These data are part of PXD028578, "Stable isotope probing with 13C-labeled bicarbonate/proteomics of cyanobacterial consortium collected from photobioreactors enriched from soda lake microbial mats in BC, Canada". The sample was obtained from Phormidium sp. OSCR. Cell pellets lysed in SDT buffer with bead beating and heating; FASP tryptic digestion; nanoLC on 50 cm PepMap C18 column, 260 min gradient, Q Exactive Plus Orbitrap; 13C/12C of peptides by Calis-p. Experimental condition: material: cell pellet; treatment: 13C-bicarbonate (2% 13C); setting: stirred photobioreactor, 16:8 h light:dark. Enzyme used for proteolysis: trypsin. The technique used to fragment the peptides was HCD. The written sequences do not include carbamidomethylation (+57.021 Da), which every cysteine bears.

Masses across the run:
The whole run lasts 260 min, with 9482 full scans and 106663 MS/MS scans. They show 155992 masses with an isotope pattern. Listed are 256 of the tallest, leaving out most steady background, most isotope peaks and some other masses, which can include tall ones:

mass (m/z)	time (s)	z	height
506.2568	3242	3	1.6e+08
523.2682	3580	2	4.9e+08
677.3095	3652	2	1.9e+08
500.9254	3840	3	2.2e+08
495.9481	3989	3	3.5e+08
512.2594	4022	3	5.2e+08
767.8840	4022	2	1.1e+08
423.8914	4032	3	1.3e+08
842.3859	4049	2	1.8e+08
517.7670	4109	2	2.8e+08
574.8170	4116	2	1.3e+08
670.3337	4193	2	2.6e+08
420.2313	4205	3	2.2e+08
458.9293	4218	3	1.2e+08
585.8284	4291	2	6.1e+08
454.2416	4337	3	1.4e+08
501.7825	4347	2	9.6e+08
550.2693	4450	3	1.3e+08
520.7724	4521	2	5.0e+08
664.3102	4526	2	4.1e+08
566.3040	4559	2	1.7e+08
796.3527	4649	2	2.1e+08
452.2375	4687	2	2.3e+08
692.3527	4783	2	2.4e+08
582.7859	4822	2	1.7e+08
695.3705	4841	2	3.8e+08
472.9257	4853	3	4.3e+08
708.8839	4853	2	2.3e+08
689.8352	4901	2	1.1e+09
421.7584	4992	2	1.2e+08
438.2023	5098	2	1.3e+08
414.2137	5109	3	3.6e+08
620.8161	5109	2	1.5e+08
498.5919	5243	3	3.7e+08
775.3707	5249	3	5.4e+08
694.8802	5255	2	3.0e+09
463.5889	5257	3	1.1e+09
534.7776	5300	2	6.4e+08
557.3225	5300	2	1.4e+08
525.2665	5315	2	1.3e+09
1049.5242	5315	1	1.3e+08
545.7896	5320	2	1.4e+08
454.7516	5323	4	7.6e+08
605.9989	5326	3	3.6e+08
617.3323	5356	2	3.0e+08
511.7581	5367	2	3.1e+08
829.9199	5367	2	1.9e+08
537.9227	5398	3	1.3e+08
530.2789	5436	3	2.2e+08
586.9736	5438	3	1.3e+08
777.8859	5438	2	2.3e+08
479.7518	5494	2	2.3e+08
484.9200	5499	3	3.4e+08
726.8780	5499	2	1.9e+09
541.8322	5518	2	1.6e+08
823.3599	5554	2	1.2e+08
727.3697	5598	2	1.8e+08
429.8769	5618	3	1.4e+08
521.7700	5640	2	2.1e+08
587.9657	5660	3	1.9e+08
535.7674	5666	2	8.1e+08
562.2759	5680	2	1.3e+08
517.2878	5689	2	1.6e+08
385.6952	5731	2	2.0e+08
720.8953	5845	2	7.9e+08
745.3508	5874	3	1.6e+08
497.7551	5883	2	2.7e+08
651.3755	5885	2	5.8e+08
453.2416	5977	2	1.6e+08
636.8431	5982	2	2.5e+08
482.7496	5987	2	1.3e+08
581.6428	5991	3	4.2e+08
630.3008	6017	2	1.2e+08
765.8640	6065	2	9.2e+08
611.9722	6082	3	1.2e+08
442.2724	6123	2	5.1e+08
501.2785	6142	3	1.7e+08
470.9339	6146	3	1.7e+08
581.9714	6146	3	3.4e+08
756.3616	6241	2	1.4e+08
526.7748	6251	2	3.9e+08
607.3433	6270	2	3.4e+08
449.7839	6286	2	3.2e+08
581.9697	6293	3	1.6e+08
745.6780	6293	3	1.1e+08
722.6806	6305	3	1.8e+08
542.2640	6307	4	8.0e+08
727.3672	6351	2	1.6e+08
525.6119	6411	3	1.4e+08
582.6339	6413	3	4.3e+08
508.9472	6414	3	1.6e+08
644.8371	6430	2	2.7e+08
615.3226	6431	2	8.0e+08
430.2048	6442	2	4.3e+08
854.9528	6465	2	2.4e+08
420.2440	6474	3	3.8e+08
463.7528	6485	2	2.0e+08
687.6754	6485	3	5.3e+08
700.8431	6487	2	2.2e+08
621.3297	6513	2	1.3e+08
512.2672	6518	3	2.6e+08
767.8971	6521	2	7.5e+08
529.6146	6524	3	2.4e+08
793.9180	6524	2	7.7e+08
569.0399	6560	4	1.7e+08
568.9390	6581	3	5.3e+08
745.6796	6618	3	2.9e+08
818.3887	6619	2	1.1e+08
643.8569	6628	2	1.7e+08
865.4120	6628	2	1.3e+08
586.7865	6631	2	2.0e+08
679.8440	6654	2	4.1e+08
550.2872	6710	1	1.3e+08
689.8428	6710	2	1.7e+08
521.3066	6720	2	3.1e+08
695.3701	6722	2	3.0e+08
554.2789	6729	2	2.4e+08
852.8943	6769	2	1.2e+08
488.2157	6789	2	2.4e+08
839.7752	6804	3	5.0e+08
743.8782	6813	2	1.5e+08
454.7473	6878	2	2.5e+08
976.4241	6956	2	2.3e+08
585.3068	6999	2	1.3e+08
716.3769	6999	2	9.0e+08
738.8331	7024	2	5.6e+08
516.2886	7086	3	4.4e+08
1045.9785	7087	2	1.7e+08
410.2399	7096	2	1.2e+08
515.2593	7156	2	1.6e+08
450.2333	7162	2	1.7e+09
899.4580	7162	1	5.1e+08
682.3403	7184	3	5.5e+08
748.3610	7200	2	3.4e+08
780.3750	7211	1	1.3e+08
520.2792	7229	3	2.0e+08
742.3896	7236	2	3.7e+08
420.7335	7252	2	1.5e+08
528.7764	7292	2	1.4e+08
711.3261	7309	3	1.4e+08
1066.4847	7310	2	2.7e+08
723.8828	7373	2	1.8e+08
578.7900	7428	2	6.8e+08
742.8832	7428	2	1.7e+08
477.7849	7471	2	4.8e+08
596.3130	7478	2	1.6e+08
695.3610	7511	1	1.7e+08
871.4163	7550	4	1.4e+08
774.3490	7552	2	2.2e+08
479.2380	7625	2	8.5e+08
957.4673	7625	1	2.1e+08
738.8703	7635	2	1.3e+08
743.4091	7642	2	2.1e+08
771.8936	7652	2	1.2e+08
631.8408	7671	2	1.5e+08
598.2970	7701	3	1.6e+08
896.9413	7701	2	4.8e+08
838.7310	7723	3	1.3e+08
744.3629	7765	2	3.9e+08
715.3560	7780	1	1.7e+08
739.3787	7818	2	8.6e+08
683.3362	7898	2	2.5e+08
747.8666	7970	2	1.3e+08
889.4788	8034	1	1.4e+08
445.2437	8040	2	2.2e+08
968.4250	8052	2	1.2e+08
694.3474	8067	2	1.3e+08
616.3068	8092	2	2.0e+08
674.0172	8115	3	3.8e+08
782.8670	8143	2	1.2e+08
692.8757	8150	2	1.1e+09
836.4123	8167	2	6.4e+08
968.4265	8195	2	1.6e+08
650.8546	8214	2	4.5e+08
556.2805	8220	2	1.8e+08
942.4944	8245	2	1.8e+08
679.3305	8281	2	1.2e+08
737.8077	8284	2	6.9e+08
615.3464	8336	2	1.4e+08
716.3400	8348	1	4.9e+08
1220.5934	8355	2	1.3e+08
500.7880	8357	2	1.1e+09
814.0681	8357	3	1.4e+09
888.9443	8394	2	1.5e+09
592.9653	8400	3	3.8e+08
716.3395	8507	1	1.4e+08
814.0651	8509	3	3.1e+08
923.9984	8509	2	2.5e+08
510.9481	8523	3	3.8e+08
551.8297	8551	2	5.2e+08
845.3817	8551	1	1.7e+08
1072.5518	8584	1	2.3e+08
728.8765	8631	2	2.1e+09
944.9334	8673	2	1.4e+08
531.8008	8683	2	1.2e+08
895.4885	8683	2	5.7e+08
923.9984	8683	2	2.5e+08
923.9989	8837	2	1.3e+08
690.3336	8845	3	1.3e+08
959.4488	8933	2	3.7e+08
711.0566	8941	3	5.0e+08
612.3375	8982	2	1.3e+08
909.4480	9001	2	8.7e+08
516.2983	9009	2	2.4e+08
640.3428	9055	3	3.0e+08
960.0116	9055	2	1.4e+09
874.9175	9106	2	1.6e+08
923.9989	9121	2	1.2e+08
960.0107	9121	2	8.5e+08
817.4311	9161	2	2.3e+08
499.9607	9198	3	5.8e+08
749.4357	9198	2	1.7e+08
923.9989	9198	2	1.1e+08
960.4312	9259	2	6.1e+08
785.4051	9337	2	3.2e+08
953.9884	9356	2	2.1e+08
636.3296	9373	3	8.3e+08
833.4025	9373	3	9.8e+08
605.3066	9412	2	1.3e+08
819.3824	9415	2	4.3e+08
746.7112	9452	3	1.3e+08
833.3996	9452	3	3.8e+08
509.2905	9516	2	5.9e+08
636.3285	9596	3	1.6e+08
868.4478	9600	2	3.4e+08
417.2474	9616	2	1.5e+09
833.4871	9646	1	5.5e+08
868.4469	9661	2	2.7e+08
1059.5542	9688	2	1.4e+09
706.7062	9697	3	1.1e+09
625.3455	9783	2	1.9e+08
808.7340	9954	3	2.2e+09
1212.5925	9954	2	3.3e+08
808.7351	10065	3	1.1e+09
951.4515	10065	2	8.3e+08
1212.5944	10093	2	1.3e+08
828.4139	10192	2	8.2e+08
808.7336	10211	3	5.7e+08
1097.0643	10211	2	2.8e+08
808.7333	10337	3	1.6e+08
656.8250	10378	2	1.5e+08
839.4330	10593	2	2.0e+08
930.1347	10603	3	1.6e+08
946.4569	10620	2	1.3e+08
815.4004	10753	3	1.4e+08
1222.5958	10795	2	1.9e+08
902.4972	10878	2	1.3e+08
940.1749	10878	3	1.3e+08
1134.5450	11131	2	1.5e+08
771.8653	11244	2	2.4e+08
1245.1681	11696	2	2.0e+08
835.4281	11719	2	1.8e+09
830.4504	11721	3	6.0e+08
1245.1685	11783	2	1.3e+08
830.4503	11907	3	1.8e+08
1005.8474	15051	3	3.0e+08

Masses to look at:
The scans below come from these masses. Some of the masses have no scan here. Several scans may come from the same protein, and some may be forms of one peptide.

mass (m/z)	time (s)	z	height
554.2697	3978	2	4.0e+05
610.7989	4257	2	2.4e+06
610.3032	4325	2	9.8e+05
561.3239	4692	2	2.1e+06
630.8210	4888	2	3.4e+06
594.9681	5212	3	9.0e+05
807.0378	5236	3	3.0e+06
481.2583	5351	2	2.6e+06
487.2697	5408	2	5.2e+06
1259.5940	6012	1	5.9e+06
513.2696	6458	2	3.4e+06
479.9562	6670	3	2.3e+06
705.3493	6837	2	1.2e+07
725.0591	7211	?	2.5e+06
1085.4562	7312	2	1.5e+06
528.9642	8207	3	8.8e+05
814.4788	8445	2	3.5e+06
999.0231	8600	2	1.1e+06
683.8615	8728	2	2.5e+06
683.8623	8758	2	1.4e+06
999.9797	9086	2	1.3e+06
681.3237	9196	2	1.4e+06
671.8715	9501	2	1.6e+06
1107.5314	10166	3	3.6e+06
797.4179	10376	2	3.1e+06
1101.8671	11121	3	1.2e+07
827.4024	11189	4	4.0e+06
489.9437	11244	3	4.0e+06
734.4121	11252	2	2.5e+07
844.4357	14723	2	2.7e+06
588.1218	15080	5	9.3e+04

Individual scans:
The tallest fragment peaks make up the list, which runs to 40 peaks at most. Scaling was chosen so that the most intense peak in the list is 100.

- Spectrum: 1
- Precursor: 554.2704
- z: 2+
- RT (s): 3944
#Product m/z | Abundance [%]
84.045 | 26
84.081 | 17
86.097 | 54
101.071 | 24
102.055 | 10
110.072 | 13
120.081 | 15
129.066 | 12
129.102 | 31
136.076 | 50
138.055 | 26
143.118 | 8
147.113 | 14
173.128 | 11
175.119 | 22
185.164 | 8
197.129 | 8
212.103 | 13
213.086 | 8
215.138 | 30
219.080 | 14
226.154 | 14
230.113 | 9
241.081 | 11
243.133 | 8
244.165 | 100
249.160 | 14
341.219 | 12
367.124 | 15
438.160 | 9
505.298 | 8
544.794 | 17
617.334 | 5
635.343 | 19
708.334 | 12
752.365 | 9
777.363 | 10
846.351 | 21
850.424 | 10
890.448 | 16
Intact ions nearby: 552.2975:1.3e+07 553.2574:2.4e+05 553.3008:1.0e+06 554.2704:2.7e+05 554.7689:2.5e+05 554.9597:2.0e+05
Explained peaks:
147.113  y1 +K
244.165  y2 +P
635.343  y5 +YLD
850.424  y8 +GSA
129.102  y1-H2O
226.154  y2-H2O
617.334  y5-H2O
241.081  b2-NH3
846.351  b8-H2O
101.071  a1
230.113  a2
213.086  int(DP)
84.045  Imm-E-H2O
84.081  Imm-K-NH3
86.097  Imm-L/I
102.055  Imm-E
136.076  Imm-Y
Hits: {"QEGSAYLDPK": "90%"}

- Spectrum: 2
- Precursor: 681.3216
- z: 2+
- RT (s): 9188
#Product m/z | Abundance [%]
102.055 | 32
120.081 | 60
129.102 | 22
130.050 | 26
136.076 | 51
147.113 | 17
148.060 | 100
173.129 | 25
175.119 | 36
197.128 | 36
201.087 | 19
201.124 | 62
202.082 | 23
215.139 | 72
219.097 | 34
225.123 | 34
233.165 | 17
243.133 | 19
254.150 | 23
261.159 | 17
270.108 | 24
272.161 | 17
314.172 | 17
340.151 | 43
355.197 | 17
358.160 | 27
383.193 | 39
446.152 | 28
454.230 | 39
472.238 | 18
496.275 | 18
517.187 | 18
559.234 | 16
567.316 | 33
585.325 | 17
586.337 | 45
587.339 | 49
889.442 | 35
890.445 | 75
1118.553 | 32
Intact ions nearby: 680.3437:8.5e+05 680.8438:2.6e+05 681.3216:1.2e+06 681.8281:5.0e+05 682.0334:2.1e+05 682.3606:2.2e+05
Explained peaks:
148.060  y1 +E
219.097  y2 +A
201.087  b2 +EA
472.238  b5 +SIA
585.325  b6 +L
130.050  y1-H2O
270.108  b3-H2O
383.193  b4-H2O
454.230  b5-H2O
567.316  b6-H2O
102.055  a1
254.150  int(ASI-H2O)
272.161  int(ASI)
446.152  int(SNED)
Hits: {"EASIALLSNEDAE": "90%"}

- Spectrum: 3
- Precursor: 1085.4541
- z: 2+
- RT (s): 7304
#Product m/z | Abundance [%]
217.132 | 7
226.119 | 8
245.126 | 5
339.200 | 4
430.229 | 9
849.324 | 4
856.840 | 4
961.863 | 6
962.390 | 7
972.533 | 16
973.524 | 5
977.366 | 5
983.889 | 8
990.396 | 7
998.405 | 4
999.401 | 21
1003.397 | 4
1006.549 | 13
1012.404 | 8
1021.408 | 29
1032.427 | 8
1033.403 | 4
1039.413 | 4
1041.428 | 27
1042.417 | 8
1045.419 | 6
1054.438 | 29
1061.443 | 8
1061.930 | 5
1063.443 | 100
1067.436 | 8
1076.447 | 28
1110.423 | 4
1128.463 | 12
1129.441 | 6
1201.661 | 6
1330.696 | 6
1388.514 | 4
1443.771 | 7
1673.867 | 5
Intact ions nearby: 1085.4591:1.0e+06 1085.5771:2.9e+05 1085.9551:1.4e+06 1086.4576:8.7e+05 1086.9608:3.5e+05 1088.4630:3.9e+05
Explained peaks: none
Hits: unknown

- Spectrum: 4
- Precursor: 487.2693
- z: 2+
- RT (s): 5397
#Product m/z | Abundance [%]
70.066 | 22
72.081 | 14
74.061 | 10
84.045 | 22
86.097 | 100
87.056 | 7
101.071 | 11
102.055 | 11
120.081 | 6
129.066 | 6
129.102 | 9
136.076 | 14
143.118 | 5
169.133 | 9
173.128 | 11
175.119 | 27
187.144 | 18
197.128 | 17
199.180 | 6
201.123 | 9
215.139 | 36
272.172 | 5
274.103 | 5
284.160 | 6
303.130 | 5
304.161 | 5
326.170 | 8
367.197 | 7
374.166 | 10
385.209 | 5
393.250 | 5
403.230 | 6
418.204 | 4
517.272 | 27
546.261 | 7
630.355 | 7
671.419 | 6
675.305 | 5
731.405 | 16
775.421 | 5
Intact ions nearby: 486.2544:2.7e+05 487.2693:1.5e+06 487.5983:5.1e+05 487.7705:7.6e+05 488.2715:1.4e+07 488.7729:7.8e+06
Explained peaks:
175.119  y1 +R
304.161  y2 +E
403.230  y3 +V
517.272  y4 +N
630.355  y5 +I
731.405  y6 +T
326.170  b3-H2O
102.055  a1
215.139  a2
72.081  Imm-V
74.061  Imm-T
84.045  Imm-E-H2O
86.097  Imm-L/I
87.056  Imm-N
Hits: {"EITINVER": "95%"}

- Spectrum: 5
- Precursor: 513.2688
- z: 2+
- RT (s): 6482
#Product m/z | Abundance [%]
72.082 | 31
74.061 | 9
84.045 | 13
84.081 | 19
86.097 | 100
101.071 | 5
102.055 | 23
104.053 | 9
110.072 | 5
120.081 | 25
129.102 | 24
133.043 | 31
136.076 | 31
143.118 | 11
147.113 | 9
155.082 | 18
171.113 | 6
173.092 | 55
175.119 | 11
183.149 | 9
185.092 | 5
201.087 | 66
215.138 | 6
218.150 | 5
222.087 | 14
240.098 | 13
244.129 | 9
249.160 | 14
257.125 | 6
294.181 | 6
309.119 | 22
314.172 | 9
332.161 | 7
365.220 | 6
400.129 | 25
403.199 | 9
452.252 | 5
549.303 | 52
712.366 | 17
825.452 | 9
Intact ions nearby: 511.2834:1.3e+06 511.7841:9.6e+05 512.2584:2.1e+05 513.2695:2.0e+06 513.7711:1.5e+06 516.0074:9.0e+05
Explained peaks:
147.113  y1 +K
218.150  y2 +A
365.220  y3 +F
452.252  y4 +S
549.303  y5 +P
712.366  y6 +Y
825.452  y7 +L
201.087  b2 +AE
314.172  b3 +L
129.102  y1-H2O
173.092  a2
185.092  int(PS)
332.161  int(PSF)
403.199  int(PSFA)
84.045  Imm-E-H2O
84.081  Imm-K-NH3
86.097  Imm-L/I
102.055  Imm-E
120.081  Imm-F
136.076  Imm-Y
Hits: {"AELYPSFAK": "99%"}

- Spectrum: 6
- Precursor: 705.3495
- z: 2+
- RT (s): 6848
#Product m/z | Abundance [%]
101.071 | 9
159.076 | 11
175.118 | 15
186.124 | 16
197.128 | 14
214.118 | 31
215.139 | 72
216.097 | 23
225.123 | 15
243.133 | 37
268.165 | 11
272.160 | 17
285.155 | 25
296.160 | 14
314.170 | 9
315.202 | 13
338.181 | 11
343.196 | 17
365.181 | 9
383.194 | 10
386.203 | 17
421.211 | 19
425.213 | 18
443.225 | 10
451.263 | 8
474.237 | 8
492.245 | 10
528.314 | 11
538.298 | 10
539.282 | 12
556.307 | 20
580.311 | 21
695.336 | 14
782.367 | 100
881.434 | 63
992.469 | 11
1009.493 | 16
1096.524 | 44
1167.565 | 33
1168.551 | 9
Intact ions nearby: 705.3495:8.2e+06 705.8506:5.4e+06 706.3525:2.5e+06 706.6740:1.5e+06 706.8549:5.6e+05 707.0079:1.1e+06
Explained peaks:
175.118  y1 +R
338.181  y2 +Y
451.263  y3 +L
580.311  y4 +E
695.336  y5 +D
782.367  y6 +S
881.434  y7 +V
1009.493  y8 +Q
1096.524  y9 +S
1167.565  y10 +A
243.133  b2 +EL
314.170  b3 +A
992.469  y8-NH3
225.123  b2-H2O
296.160  b3-H2O
383.194  b4-H2O
215.139  a2
159.076  int(AS)
216.097  int(SQ)
272.160  int(LAS)
386.203  int(ASQV)
101.071  Imm-Q
Hits: {"ELASQVSDELYR": "99%"}

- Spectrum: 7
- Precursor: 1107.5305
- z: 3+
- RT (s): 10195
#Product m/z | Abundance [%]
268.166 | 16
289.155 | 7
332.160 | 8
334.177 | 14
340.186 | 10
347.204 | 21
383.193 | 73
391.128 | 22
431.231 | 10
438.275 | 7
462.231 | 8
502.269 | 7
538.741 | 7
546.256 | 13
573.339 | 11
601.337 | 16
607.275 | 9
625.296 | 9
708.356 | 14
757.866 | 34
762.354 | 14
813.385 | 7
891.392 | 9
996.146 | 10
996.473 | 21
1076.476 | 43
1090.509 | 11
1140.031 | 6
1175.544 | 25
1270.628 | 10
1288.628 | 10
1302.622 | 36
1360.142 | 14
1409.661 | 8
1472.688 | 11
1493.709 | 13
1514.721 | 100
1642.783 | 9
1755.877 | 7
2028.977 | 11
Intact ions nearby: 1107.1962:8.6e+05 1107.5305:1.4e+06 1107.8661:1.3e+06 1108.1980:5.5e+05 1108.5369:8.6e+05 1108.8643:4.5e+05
Explained peaks:
347.204  y3 +TAR
462.231  y4 +D
625.296  y5 +Y
762.354  y6 +H
891.392  y7 +E
1076.476  y9 +GQ
538.741  y9++
1175.544  y10 +V
1288.628  y11 +I
1514.721  y13 +PE
757.866  y13++
1642.783  y14 +Q
1755.877  y15 +L
1140.031  y20++
1302.622  y23++ +PLD
1360.142  y24++ +D
1409.661  y25++ +V
1493.709  y27++ +PA
996.146  y27+++
334.177  b3 +GIY
431.231  b4 +P
502.269  b5 +A
601.337  b6 +V
1270.628  y11-H2O
813.385  y14-NH3++
573.339  a6
268.166  int(PAV)
332.160  int(YPA)
340.186  int(PEI)
383.193  int(PAVD)
996.473  y27+++ 13C
Hits: {"GIYPAVDPLDSTSTM(ox)LQPEIVGQEHYDTAR as its M+1 isotope": "99%"}

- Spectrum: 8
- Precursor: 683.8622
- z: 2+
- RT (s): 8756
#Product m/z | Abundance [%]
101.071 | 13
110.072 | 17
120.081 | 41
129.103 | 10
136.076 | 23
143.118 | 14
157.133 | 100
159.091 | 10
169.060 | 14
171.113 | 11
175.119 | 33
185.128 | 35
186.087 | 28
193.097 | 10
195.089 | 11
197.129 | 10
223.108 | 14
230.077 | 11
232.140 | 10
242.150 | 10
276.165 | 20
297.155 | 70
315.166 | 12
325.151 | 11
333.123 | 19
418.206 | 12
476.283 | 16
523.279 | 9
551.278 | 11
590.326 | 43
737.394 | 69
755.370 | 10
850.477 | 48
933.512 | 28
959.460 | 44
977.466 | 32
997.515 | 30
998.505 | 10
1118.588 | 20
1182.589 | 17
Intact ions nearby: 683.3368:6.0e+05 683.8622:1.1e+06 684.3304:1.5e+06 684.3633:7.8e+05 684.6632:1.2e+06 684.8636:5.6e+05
Explained peaks:
175.119  y1 +R
276.165  y2 +T
476.283  y4 +SL
590.326  y5 +N
737.394  y6 +F
850.477  y7 +L
997.515  y8 +M(ox)
1182.589  y10 +GQ
185.128  b2 +AI
242.150  b3 +G
933.512  y8-CH4SO
1118.588  y10-CH4SO
157.133  a2
143.118  int(IG-CO)
171.113  int(IG)
186.087  int(GQ)
297.155  int(NSL-H2O)
315.166  int(NSL)
333.123  int(GQM(ox))
101.071  Imm-Q
120.081  Imm-F
Hits: {"AIGQM(ox)LFNSLTR": "99%"}

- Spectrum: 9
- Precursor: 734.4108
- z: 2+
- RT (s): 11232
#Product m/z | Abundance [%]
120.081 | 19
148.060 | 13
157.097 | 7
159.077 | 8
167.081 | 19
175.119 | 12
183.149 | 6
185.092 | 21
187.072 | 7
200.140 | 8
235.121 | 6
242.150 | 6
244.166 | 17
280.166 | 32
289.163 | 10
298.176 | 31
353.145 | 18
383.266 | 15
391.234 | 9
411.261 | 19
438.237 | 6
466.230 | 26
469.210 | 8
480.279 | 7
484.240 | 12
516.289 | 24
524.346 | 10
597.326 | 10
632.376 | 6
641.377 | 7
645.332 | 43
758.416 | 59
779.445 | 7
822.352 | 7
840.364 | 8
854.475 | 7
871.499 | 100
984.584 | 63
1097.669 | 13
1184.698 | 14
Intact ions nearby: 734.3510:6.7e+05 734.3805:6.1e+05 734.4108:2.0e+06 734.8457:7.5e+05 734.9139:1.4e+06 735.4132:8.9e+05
Explained peaks: none
Hits: no confident match

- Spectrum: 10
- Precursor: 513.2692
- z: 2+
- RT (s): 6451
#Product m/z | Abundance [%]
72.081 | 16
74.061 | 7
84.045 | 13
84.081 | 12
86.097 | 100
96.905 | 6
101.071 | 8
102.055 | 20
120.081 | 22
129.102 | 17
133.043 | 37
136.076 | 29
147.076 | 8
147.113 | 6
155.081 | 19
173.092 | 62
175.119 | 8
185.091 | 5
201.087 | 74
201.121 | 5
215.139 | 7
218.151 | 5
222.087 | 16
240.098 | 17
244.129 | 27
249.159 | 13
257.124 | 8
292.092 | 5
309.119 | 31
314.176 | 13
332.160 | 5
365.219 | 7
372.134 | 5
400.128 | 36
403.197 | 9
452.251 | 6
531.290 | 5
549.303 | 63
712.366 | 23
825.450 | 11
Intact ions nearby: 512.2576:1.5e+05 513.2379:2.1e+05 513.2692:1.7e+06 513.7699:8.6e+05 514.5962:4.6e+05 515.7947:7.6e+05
The same precursor as scan 5. Shared peaks include that scan's b2, y1, y2, y3, y4, y5, y6 and y7.
Explained peaks:
147.113  y1 +K
218.151  y2 +A
365.219  y3 +F
452.251  y4 +S
549.303  y5 +P
712.366  y6 +Y
825.450  y7 +L
201.087  b2 +AE
129.102  y1-H2O
201.121  y2-NH3
531.290  y5-H2O
173.092  a2
185.091  int(PS)
332.160  int(PSF)
403.197  int(PSFA)
84.045  Imm-E-H2O
84.081  Imm-K-NH3
86.097  Imm-L/I
102.055  Imm-E
120.081  Imm-F
136.076  Imm-Y
Hits: {"AELYPSFAK": "99%"}

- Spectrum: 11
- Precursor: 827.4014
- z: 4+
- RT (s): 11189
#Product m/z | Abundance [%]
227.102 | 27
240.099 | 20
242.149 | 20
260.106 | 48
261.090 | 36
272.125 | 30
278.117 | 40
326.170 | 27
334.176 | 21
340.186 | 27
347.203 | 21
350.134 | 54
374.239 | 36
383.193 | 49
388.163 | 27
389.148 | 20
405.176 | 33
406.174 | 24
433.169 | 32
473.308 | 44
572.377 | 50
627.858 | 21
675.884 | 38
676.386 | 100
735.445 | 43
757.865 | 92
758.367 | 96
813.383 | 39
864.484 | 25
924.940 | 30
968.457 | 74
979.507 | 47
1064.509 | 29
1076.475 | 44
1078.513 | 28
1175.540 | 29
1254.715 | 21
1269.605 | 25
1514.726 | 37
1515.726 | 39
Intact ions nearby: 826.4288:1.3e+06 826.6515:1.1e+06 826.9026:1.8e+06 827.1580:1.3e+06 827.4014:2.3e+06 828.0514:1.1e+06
Explained peaks:
347.203  y3 +TAR
1076.475  y9
1175.540  y10 +V
1514.726  y13 +PEI
757.865  y13++
334.176  b3 +GIY
813.383  y14-NH3++
758.367  y13++ 13C
1515.726  y13 13C
Hits: {"GIYPAVDPLDSTSTMLQPEIVGQEHYDTAR as its M+3 isotope": "55%", "GIYPAVDPLDSTSTMLQ(deam)PEIVGQEHYDTAR as its M+2 isotope": "5%"}

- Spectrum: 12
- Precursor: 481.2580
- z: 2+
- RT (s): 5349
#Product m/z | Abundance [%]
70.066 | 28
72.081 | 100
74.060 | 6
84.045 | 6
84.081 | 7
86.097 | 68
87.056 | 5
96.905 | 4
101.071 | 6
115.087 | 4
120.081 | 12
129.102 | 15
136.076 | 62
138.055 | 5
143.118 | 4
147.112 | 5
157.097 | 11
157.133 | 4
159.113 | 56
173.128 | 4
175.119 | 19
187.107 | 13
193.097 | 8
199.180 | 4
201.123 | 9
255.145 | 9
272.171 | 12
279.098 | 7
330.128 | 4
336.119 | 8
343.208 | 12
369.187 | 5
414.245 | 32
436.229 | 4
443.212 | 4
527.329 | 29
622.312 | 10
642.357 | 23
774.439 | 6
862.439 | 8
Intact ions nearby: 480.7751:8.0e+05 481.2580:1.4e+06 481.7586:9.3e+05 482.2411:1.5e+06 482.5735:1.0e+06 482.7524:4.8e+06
Explained peaks:
175.119  y1 +R
272.171  y2 +P
343.208  y3 +A
414.245  y4 +A
527.329  y5 +L
642.357  y6 +D
862.439  y8 +GY
157.097  b2 +VG
255.145  y2-NH3
129.102  a2
279.098  int(YD)
336.119  int(GYD)
70.066  Imm-P
72.081  Imm-V
86.097  Imm-L/I
136.076  Imm-Y
Hits: {"VGYDLAAPR": "99%"}

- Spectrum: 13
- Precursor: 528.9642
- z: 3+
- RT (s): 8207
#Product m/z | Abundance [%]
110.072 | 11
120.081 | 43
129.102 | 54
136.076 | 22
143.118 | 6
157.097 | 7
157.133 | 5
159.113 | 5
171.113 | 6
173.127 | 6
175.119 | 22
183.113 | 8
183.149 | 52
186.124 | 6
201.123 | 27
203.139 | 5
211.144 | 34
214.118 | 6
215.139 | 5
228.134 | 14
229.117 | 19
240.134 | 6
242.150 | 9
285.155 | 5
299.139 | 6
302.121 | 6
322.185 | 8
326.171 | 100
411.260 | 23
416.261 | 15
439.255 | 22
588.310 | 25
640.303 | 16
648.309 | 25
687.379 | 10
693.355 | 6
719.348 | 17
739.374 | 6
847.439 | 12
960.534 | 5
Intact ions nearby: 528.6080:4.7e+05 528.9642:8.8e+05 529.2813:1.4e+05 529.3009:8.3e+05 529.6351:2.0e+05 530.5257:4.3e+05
Explained peaks:
175.119  y1 +R
648.309  y6
719.348  y7 +A
847.439  y8 +K
960.534  y9 +I
157.097  b2 +GV
129.102  a2
242.150  int(VAA)
285.155  int(NVA)
120.081  Imm-F
Hits: {"GVLNVAAIKAPGFGDR": "90%"}

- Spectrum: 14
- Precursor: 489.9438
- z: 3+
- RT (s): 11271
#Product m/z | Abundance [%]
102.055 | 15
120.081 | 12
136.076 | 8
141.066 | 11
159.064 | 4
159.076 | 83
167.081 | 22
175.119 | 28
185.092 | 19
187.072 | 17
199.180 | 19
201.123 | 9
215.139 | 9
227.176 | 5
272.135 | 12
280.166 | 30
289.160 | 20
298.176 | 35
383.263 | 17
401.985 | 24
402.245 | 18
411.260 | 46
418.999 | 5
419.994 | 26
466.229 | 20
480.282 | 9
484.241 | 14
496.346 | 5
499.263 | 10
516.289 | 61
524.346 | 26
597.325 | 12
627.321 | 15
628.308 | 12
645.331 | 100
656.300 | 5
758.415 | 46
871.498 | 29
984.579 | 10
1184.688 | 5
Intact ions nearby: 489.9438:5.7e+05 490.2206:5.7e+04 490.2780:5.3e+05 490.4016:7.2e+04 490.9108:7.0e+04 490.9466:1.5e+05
Explained peaks: none
Hits: none found

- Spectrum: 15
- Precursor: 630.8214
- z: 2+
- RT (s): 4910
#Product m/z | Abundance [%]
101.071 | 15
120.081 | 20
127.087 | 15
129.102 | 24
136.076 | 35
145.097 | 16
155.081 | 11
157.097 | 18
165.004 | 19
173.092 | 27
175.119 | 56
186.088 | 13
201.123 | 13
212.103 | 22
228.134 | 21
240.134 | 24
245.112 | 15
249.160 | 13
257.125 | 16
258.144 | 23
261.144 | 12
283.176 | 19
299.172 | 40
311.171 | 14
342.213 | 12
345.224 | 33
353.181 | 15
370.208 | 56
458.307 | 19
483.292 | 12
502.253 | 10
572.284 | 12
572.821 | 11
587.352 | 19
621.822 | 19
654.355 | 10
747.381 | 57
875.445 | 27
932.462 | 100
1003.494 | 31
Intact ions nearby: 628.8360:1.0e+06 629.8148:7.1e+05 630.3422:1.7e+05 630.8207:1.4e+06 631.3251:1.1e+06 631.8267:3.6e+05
Explained peaks:
175.119  y1 +R
345.224  y3 +GI
458.307  y4 +L
587.352  y5 +E
747.381  y6 +C
875.445  y7 +Q
932.462  y8 +G
1003.494  y9 +A
502.253  y9++
157.097  b2 +VG
258.144  b3 +T
572.284  y11-H2O++
240.134  b3-H2O
311.171  b4-H2O
129.102  a2
621.822  prec-H2O++
145.097  int(TA-CO)
155.081  int(TA-H2O)
173.092  int(TA)
186.088  int(GQ)
257.125  int(AGQ)
101.071  Imm-Q
Hits: {"VGTAGQCELGIR": "99%"}

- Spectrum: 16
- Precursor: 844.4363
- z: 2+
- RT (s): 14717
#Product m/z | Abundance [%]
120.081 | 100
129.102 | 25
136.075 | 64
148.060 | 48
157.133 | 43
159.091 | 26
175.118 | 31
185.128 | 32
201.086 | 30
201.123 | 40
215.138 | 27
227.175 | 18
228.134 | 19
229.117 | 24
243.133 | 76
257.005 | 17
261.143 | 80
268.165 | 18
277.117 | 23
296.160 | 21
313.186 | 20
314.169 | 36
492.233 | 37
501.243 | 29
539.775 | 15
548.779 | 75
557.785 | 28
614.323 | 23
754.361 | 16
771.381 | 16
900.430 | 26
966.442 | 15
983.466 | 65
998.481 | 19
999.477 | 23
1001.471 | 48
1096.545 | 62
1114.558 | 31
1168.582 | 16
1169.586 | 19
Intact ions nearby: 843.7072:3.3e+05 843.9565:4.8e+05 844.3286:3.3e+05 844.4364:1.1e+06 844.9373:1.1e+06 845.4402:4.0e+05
Explained peaks:
148.060  y1 +E
261.143  y2 +I
313.186  b3 +QAL
771.381  b7
900.430  b8 +E
1001.471  b9 +T
1114.558  b10 +L
243.133  y2-H2O
314.169  y3-H2O
296.160  b3-NH3
754.361  b7-NH3
983.466  b9-H2O
1096.545  b10-H2O
Hits: {"QALSEELETLIEAIE": "99%"}

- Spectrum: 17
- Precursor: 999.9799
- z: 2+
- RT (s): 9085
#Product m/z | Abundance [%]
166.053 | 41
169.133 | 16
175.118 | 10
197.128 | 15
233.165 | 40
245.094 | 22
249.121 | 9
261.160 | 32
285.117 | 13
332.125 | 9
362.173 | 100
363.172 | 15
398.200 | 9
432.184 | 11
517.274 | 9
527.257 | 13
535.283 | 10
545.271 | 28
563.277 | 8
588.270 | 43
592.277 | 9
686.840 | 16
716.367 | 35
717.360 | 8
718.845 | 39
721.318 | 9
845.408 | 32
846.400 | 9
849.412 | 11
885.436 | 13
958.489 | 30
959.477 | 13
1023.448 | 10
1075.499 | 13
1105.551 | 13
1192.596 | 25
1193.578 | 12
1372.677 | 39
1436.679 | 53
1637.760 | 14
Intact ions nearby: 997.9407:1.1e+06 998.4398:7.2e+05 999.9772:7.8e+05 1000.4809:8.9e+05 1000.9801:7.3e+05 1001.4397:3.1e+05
Explained peaks: none
Hits: unassigned

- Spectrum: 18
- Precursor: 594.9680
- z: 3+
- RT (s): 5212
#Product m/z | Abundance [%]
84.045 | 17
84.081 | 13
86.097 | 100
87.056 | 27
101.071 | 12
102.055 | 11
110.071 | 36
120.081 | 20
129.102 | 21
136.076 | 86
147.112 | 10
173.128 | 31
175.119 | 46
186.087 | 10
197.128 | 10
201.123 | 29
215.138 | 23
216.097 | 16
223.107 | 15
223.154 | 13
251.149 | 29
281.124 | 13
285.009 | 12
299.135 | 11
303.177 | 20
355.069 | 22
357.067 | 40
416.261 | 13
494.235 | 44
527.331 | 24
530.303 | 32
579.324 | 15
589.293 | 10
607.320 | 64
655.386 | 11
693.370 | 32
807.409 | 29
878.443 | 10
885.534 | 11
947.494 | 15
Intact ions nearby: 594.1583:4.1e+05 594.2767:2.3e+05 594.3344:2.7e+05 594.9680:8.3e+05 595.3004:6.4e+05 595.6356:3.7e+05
Explained peaks:
175.119  y1 +R
303.177  y2 +Q
416.261  y3 +I
530.303  y4 +N
693.370  y5 +Y
807.409  y6 +N
878.443  y7 +A
251.149  b2 +HL
494.235  b4 +NE
607.320  b5 +L
223.154  a2
579.324  a5
589.293  prec-NH3+++
186.087  int(NA)
281.124  int(PSN-H2O)
299.135  int(PSN)
84.045  Imm-E-H2O
86.097  Imm-L/I
87.056  Imm-N
101.071  Imm-Q
102.055  Imm-E
110.071  Imm-H
136.076  Imm-Y
Hits: {"HLNELPSNANYNIQR": "99%"}

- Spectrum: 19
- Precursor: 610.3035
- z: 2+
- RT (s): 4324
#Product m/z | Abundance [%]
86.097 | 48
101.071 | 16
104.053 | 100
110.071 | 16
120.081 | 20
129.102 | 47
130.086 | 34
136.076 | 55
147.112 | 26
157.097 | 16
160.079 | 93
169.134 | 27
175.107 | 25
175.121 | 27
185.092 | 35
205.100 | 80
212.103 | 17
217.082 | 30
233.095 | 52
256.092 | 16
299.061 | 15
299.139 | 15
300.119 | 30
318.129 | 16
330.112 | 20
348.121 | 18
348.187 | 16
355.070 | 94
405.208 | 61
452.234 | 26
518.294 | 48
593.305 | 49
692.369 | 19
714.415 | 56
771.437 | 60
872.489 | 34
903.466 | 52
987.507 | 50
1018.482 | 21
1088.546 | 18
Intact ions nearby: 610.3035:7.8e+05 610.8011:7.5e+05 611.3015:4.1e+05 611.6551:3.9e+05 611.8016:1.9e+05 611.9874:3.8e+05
Explained peaks:
147.112  y1 +K
348.187  y3 +NS
405.208  y4 +G
518.294  y5 +L
714.415  y7 +PV
771.437  y8 +G
872.489  y9 +T
987.507  y10 +D
1088.546  y11 +T
233.095  b2 +MT
348.121  b3 +D
129.102  y1-H2O
130.086  y1-NH3
330.112  b3-H2O
205.100  a2
217.082  int(TD)
300.119  int(TDT-H2O)
318.129  int(TDT)
86.097  Imm-L/I
104.053  Imm-M
Hits: {"MTDTGPVLGNSK": "99%"}

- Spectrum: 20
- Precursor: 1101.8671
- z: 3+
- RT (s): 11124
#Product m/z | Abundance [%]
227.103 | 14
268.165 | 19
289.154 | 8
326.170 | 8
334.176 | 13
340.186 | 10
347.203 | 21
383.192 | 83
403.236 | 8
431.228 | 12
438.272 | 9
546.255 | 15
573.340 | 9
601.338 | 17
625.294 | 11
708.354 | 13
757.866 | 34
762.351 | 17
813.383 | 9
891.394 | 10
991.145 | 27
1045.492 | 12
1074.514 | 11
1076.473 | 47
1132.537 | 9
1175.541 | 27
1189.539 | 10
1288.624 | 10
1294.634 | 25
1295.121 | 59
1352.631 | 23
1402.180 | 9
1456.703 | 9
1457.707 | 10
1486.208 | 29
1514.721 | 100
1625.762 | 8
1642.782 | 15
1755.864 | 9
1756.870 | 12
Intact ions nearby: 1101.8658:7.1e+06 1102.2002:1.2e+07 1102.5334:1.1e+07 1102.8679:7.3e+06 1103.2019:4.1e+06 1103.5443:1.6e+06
Explained peaks:
347.203  y3 +TAR
625.294  y5 +YD
762.351  y6 +H
891.394  y7 +E
1076.473  y9 +GQ
1175.541  y10 +V
1288.624  y11 +I
1514.721  y13 +PE
757.866  y13++
1642.782  y14 +Q
1755.864  y15 +L
1189.539  y21++
334.176  b3 +GIY
431.228  b4 +P
601.338  b6 +AV
1625.762  y14-NH3
813.383  y14-NH3++
403.236  a4
573.340  a6
227.103  int(PE)
268.165  int(PAV)
326.170  int(DPL)
340.186  int(PEI)
383.192  int(PAVD)
1756.870  y15 13C
Hits: {"GIYPAVDPLDSTSTMLQPEIVGQEHYDTAR": "99%"}

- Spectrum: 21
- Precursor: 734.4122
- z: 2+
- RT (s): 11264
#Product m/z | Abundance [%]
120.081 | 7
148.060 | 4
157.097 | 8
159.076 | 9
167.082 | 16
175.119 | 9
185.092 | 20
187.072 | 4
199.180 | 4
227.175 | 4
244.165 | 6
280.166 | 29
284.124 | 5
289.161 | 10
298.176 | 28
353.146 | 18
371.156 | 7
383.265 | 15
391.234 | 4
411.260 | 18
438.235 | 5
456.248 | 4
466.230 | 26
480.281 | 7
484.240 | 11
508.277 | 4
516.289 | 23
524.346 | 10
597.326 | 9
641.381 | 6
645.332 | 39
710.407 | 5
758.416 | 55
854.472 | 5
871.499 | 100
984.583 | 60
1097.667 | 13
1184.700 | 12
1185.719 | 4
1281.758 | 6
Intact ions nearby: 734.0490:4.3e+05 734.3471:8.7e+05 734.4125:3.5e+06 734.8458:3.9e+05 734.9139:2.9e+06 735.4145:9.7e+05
Explained peaks: none
Hits: unknown

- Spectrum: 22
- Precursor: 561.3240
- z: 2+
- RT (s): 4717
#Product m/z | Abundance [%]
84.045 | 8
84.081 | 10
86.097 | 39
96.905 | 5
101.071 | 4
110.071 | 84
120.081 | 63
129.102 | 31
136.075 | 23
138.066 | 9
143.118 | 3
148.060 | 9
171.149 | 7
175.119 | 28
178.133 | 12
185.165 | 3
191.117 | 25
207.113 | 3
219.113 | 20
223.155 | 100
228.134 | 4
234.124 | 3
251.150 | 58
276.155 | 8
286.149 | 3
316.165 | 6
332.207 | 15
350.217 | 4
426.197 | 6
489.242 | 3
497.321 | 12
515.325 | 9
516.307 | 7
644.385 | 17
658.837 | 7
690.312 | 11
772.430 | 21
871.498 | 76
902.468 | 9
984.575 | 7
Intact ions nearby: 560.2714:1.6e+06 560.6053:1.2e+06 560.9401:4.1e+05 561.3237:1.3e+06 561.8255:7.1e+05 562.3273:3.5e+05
Explained peaks:
175.119  y1 +R
515.325  y4 +LVQ
772.430  y6 +QE
871.498  y7 +V
984.575  y8 +I
251.150  b2 +HI
350.217  b3 +V
286.149  y2-NH3
497.321  y4-H2O
332.207  b3-H2O
223.155  a2
228.134  int(VQ)
84.045  Imm-E-H2O
86.097  Imm-L/I
101.071  Imm-Q
110.071  Imm-H
Hits: {"HIVQELVQR": "99%"}

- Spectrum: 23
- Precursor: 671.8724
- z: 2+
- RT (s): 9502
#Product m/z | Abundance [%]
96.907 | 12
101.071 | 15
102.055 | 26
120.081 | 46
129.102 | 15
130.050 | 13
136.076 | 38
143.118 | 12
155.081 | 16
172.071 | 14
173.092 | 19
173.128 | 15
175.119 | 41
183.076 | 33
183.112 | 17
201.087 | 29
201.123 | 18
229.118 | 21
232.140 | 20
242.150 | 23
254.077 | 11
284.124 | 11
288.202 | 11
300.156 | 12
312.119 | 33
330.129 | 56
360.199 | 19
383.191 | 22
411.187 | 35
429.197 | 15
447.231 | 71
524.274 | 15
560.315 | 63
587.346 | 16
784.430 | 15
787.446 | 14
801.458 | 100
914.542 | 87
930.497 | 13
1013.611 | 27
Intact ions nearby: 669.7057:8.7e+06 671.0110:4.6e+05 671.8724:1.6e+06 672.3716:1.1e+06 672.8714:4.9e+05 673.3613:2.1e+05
Explained peaks:
175.119  y1 +R
232.140  y2 +G
360.199  y3 +Q
447.231  y4 +S
560.315  y5 +L
801.458  y7 +QL
914.542  y8 +L
1013.611  y9 +V
201.087  b2 +EA
330.129  b3 +E
429.197  b4 +V
784.430  y7-NH3
183.076  b2-H2O
312.119  b3-H2O
411.187  b4-H2O
524.274  b5-H2O
102.055  a1
173.092  a2
173.128  int(LS-CO)
183.112  int(LS-H2O)
201.123  int(LS)
229.118  int(EV)
242.150  int(LQ)
300.156  int(AEV)
101.071  Imm-Q
Hits: {"EAEVLQLLSQGR": "99%"}

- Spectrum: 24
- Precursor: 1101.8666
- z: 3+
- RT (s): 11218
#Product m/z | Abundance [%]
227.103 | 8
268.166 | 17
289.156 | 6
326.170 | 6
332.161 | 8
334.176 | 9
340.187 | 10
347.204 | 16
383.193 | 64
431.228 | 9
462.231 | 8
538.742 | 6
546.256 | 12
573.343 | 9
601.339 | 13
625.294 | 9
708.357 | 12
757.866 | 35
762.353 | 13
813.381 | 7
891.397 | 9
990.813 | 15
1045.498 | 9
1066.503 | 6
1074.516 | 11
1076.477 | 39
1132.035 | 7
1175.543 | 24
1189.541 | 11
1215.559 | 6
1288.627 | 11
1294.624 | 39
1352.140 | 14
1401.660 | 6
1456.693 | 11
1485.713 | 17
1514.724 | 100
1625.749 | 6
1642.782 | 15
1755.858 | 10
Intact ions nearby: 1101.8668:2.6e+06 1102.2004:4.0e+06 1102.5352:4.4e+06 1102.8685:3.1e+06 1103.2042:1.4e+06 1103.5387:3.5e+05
Same precursor as scan 20, but 2 min later. Shared peaks include scan 20's y9, y10, y11, y13, y13++, y14, y15 and y21++.
Explained peaks:
347.204  y3 +TAR
462.231  y4 +D
625.294  y5 +Y
762.353  y6 +H
891.397  y7 +E
1076.477  y9 +GQ
538.742  y9++
1175.543  y10 +V
1288.627  y11 +I
1514.724  y13 +PE
757.866  y13++
1642.782  y14 +Q
1755.858  y15 +L
1132.035  y20++
1189.541  y21++ +D
1294.624  y23++ +PL
1352.140  y24++ +D
1401.660  y25++ +V
1485.713  y27++ +PA
990.813  y27+++
334.176  b3 +GIY
431.228  b4 +P
601.339  b6 +AV
1625.749  y14-NH3
813.381  y14-NH3++
573.343  a6
227.103  int(PE)
268.166  int(PAV)
326.170  int(DPL)
332.161  int(YPA)
340.187  int(PEI)
383.193  int(PAVD)
Hits: {"GIYPAVDPLDSTSTMLQPEIVGQEHYDTAR": "99%"}

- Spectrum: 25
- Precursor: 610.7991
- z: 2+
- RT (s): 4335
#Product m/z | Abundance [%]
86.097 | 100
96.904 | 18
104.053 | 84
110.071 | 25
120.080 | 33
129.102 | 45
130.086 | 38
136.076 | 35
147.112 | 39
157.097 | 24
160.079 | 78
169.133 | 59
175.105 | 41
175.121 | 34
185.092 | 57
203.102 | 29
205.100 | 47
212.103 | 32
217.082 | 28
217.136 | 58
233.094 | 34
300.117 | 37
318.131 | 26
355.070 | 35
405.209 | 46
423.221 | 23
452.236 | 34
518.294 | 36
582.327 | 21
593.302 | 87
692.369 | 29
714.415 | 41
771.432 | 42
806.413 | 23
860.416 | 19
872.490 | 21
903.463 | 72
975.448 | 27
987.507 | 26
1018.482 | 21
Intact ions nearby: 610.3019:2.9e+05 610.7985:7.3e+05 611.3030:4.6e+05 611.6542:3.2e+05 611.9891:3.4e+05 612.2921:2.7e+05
Explained peaks:
147.112  y1 +K
405.209  y4 +GNS
518.294  y5 +L
714.415  y7 +PV
771.432  y8 +G
872.490  y9 +T
987.507  y10 +D
233.094  b2 +MT
129.102  y1-H2O
130.086  y1-NH3
205.100  a2
300.117  int(TDT-H2O)
318.131  int(TDT)
86.097  Imm-L/I
104.053  Imm-M
Hits: {"MTDTGPVLGNSK as its M+1 isotope": "90%"}

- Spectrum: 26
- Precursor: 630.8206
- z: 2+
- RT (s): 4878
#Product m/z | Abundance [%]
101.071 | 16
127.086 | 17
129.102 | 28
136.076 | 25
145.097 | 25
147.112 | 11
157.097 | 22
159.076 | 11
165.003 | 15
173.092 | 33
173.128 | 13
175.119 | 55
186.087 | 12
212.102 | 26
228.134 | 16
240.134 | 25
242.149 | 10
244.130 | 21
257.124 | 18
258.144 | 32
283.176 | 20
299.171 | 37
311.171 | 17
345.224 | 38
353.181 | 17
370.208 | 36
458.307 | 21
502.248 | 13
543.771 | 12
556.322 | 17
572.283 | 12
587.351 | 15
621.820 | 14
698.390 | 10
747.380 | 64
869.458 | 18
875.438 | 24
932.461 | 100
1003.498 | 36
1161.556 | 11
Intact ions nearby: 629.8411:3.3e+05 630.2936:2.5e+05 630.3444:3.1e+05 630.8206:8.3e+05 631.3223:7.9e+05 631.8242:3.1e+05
The same precursor as scan 15. Recurring here: that scan's y3, y4, y5, y6, y7, y8, y9 and y9++.
Explained peaks:
175.119  y1 +R
345.224  y3 +GI
458.307  y4 +L
587.351  y5 +E
747.380  y6 +C
875.438  y7 +Q
932.461  y8 +G
1003.498  y9 +A
502.248  y9++
1161.556  y11 +GT
157.097  b2 +VG
258.144  b3 +T
543.771  y10-H2O++
572.283  y11-H2O++
240.134  b3-H2O
311.171  b4-H2O
129.102  a2
621.820  prec-H2O++
145.097  int(TA-CO)
159.076  int(GT)
173.092  int(TA)
186.087  int(GQ)
257.124  int(AGQ)
101.071  Imm-Q
Hits: {"VGTAGQCELGIR": "99%"}

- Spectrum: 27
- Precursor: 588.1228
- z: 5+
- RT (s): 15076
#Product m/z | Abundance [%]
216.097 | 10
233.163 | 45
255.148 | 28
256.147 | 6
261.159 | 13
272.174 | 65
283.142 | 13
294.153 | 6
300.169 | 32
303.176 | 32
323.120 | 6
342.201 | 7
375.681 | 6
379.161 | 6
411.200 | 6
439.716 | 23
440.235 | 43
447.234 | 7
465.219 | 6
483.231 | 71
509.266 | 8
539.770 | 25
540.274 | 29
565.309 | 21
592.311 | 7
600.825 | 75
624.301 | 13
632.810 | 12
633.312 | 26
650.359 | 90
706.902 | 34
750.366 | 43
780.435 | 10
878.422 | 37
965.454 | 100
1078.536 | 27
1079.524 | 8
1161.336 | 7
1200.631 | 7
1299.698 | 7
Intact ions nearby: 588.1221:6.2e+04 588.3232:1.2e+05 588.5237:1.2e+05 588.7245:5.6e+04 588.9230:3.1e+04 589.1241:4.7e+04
Explained peaks:
303.176  y3 +GAR
440.235  y4 +H
294.153  y5++ +F
750.366  y6 +Y
375.681  y6++
411.200  y7++ +A
878.422  y8 +G
439.716  y8++
965.454  y9 +S
483.231  y9++
1078.536  y10 +L
539.770  y10++
632.810  y11++ +W
565.309  b10++
1200.631  b11 +A
600.825  b11++
1299.698  b12 +V
650.359  b12++
706.902  b13++ +I
780.435  b14++ +F
624.301  y11-NH3++
592.311  b11-NH3++
216.097  int(SGA)
233.163  int(IF-CO)
261.159  int(IF)
272.174  int(IW-CO)
300.169  int(IW)
379.161  int(SGAY)
447.234  int(FIW)
540.274  y10++ 13C
Hits: {"KIFSAHFGQLAVIFIWLSGAYFHGAR": "99%"}

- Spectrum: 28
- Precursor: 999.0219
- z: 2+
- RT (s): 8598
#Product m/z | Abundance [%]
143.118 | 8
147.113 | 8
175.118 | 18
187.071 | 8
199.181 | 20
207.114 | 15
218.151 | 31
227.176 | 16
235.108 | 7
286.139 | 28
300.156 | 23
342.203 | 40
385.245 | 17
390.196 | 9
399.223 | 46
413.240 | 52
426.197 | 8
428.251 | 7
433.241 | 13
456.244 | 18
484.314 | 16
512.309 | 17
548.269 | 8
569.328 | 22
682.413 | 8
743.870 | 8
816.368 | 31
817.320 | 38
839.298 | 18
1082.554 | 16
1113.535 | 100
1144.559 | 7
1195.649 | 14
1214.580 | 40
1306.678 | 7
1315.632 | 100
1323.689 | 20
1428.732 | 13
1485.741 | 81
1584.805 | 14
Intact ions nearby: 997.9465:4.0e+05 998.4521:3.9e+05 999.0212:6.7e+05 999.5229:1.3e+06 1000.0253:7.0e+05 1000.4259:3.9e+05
Explained peaks:
147.113  y1 +K
218.151  y2 +A
433.241  y4 +SQ
548.269  y5 +D
816.368  y7 +HM
1113.535  y10 +PSL
1214.580  y11 +T
1315.632  y12 +T
1485.741  y14 +GI
1584.805  y15 +V
227.176  b2 +LL
342.203  b3 +D
413.240  b4 +A
512.309  b5 +V
569.328  b6 +G
682.413  b7 +I
199.181  a2
385.245  a4
484.314  a5
187.071  int(DA)
286.139  int(DAV)
300.156  int(LDA)
399.223  int(LDAV)
Hits: {"LLDAVGITTPSLHMDSQAK": "99%"}

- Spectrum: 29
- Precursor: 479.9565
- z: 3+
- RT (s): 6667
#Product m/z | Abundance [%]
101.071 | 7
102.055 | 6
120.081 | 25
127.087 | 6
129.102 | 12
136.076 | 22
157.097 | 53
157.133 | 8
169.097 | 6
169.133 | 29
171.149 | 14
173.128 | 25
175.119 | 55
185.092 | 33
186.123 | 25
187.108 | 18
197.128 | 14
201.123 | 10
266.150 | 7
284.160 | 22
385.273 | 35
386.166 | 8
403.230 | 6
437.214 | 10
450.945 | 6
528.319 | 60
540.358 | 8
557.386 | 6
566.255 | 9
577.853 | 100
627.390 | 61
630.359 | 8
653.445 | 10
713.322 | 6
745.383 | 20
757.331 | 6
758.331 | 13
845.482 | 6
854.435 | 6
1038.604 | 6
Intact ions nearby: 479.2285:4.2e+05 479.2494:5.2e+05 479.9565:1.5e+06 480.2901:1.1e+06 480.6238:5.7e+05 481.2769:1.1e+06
Explained peaks:
175.119  y1 +R
557.386  y4 +ILR
385.273  y6++ +VI
528.319  y9++ +GND
577.853  y10++ +V
627.390  y11++ +V
450.945  y12+++ +P
185.092  b2 +SP
284.160  b3 +V
540.358  y4-NH3
653.445  y5-NH3
1038.604  y9-NH3
266.150  b3-H2O
157.097  a2
169.133  int(PV-CO)
197.128  int(PV)
386.166  int(VGND)
Hits: {"SPVVGNDVIILRR": "99%"}

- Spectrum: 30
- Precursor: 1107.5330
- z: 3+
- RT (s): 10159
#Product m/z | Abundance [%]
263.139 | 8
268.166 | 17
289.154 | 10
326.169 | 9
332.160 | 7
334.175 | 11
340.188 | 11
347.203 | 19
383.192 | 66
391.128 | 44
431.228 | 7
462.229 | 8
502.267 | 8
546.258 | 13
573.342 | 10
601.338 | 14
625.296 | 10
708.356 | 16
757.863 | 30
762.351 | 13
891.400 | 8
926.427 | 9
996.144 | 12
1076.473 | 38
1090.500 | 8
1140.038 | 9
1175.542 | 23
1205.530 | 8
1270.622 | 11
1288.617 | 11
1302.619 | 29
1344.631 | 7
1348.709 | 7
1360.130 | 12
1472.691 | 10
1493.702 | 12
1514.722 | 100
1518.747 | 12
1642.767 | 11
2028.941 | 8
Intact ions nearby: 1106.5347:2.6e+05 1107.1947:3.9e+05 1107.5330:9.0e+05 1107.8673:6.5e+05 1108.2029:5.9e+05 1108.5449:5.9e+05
Explained peaks:
347.203  y3 +TAR
462.229  y4 +D
625.296  y5 +Y
762.351  y6 +H
891.400  y7 +E
1076.473  y9 +GQ
1175.542  y10 +V
1288.617  y11 +I
1514.722  y13 +PE
757.863  y13++
1642.767  y14 +Q
1140.038  y20++
1302.619  y23++ +PLD
1360.130  y24++ +D
1493.702  y27++ +PAV
996.144  y27+++
334.175  b3 +GIY
431.228  b4 +P
502.267  b5 +A
601.338  b6 +V
1270.622  y11-H2O
573.342  a6
268.166  int(PAV)
326.169  int(DPL)
332.160  int(YPA)
340.188  int(PEI)
383.192  int(PAVD)
Hits: {"GIYPAVDPLDSTSTM(ox)LQPEIVGQEHYDTAR as its M+1 isotope": "99%"}

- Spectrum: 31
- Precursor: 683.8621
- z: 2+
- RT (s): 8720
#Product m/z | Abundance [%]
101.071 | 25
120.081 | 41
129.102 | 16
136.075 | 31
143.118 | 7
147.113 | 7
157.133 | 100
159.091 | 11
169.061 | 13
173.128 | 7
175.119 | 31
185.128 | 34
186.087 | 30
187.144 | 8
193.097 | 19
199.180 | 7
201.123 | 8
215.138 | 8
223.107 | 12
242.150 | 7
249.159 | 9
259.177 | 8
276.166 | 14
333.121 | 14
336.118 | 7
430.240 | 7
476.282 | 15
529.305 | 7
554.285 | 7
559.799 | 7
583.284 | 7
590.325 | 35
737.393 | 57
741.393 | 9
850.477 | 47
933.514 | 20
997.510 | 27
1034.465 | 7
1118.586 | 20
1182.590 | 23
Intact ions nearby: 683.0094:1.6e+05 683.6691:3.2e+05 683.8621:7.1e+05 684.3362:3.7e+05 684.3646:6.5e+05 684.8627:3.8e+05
The same precursor as scan 8. Recurring here: scan 8's y1, y2, y4, y5, y6, y7, y8 and y10.
Explained peaks:
175.119  y1 +R
276.166  y2 +T
476.282  y4 +SL
590.325  y5 +N
737.393  y6 +F
850.477  y7 +L
997.510  y8 +M(ox)
1182.590  y10 +GQ
185.128  b2 +AI
242.150  b3 +G
933.514  y8-CH4SO
554.285  y9-H2O++
1118.586  y10-CH4SO
583.284  y10-NH3++
157.133  a2
173.128  int(SL-CO)
186.087  int(GQ)
187.144  int(LT-CO)
201.123  int(SL)
215.138  int(LT)
333.121  int(GQM(ox))
101.071  Imm-Q
120.081  Imm-F
Hits: {"AIGQM(ox)LFNSLTR": "99%"}

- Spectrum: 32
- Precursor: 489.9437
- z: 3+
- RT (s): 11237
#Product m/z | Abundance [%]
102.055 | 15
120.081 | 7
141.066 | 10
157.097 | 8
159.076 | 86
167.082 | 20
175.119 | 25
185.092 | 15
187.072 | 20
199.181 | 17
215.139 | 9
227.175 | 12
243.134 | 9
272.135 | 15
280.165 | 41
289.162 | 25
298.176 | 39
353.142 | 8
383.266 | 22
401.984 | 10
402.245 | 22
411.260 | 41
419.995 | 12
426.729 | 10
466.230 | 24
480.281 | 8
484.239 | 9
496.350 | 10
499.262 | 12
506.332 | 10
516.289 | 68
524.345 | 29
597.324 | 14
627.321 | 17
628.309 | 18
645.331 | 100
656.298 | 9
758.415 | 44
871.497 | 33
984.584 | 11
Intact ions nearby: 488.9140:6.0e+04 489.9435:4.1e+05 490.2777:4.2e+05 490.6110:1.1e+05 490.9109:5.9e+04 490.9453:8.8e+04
Explained peaks: none
Hits: no confident match

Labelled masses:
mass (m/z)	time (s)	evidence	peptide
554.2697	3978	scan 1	QEGSAYLDPK
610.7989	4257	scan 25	MTDTGPVLGNSK as its M+1 isotope
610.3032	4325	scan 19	MTDTGPVLGNSK
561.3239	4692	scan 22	HIVQELVQR
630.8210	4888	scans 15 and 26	VGTAGQCELGIR
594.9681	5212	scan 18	HLNELPSNANYNIQR
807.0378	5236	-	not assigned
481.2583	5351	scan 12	VGYDLAAPR
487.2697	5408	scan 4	EITINVER
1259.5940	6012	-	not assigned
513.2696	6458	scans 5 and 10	AELYPSFAK
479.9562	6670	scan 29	SPVVGNDVIILRR
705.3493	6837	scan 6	ELASQVSDELYR
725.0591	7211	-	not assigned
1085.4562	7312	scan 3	not assigned
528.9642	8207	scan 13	GVLNVAAIKAPGFGDR
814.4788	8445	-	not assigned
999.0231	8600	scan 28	LLDAVGITTPSLHMDSQAK
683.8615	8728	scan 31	AIGQM(ox)LFNSLTR
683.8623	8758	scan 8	AIGQM(ox)LFNSLTR
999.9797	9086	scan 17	not assigned
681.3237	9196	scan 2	EASIALLSNEDAE
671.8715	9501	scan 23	EAEVLQLLSQGR
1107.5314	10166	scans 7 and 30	GIYPAVDPLDSTSTM(ox)LQPEIVGQEHYDTAR as its M+1 isotope
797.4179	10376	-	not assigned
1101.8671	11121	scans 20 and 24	GIYPAVDPLDSTSTMLQPEIVGQEHYDTAR
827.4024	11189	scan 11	GIYPAVDPLDSTSTMLQPEIVGQEHYDTAR as its M+3 isotope (uncertain)
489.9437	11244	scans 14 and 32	not assigned
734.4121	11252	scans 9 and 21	not assigned
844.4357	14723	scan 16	QALSEELETLIEAIE
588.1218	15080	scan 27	KIFSAHFGQLAVIFIWLSGAYFHGAR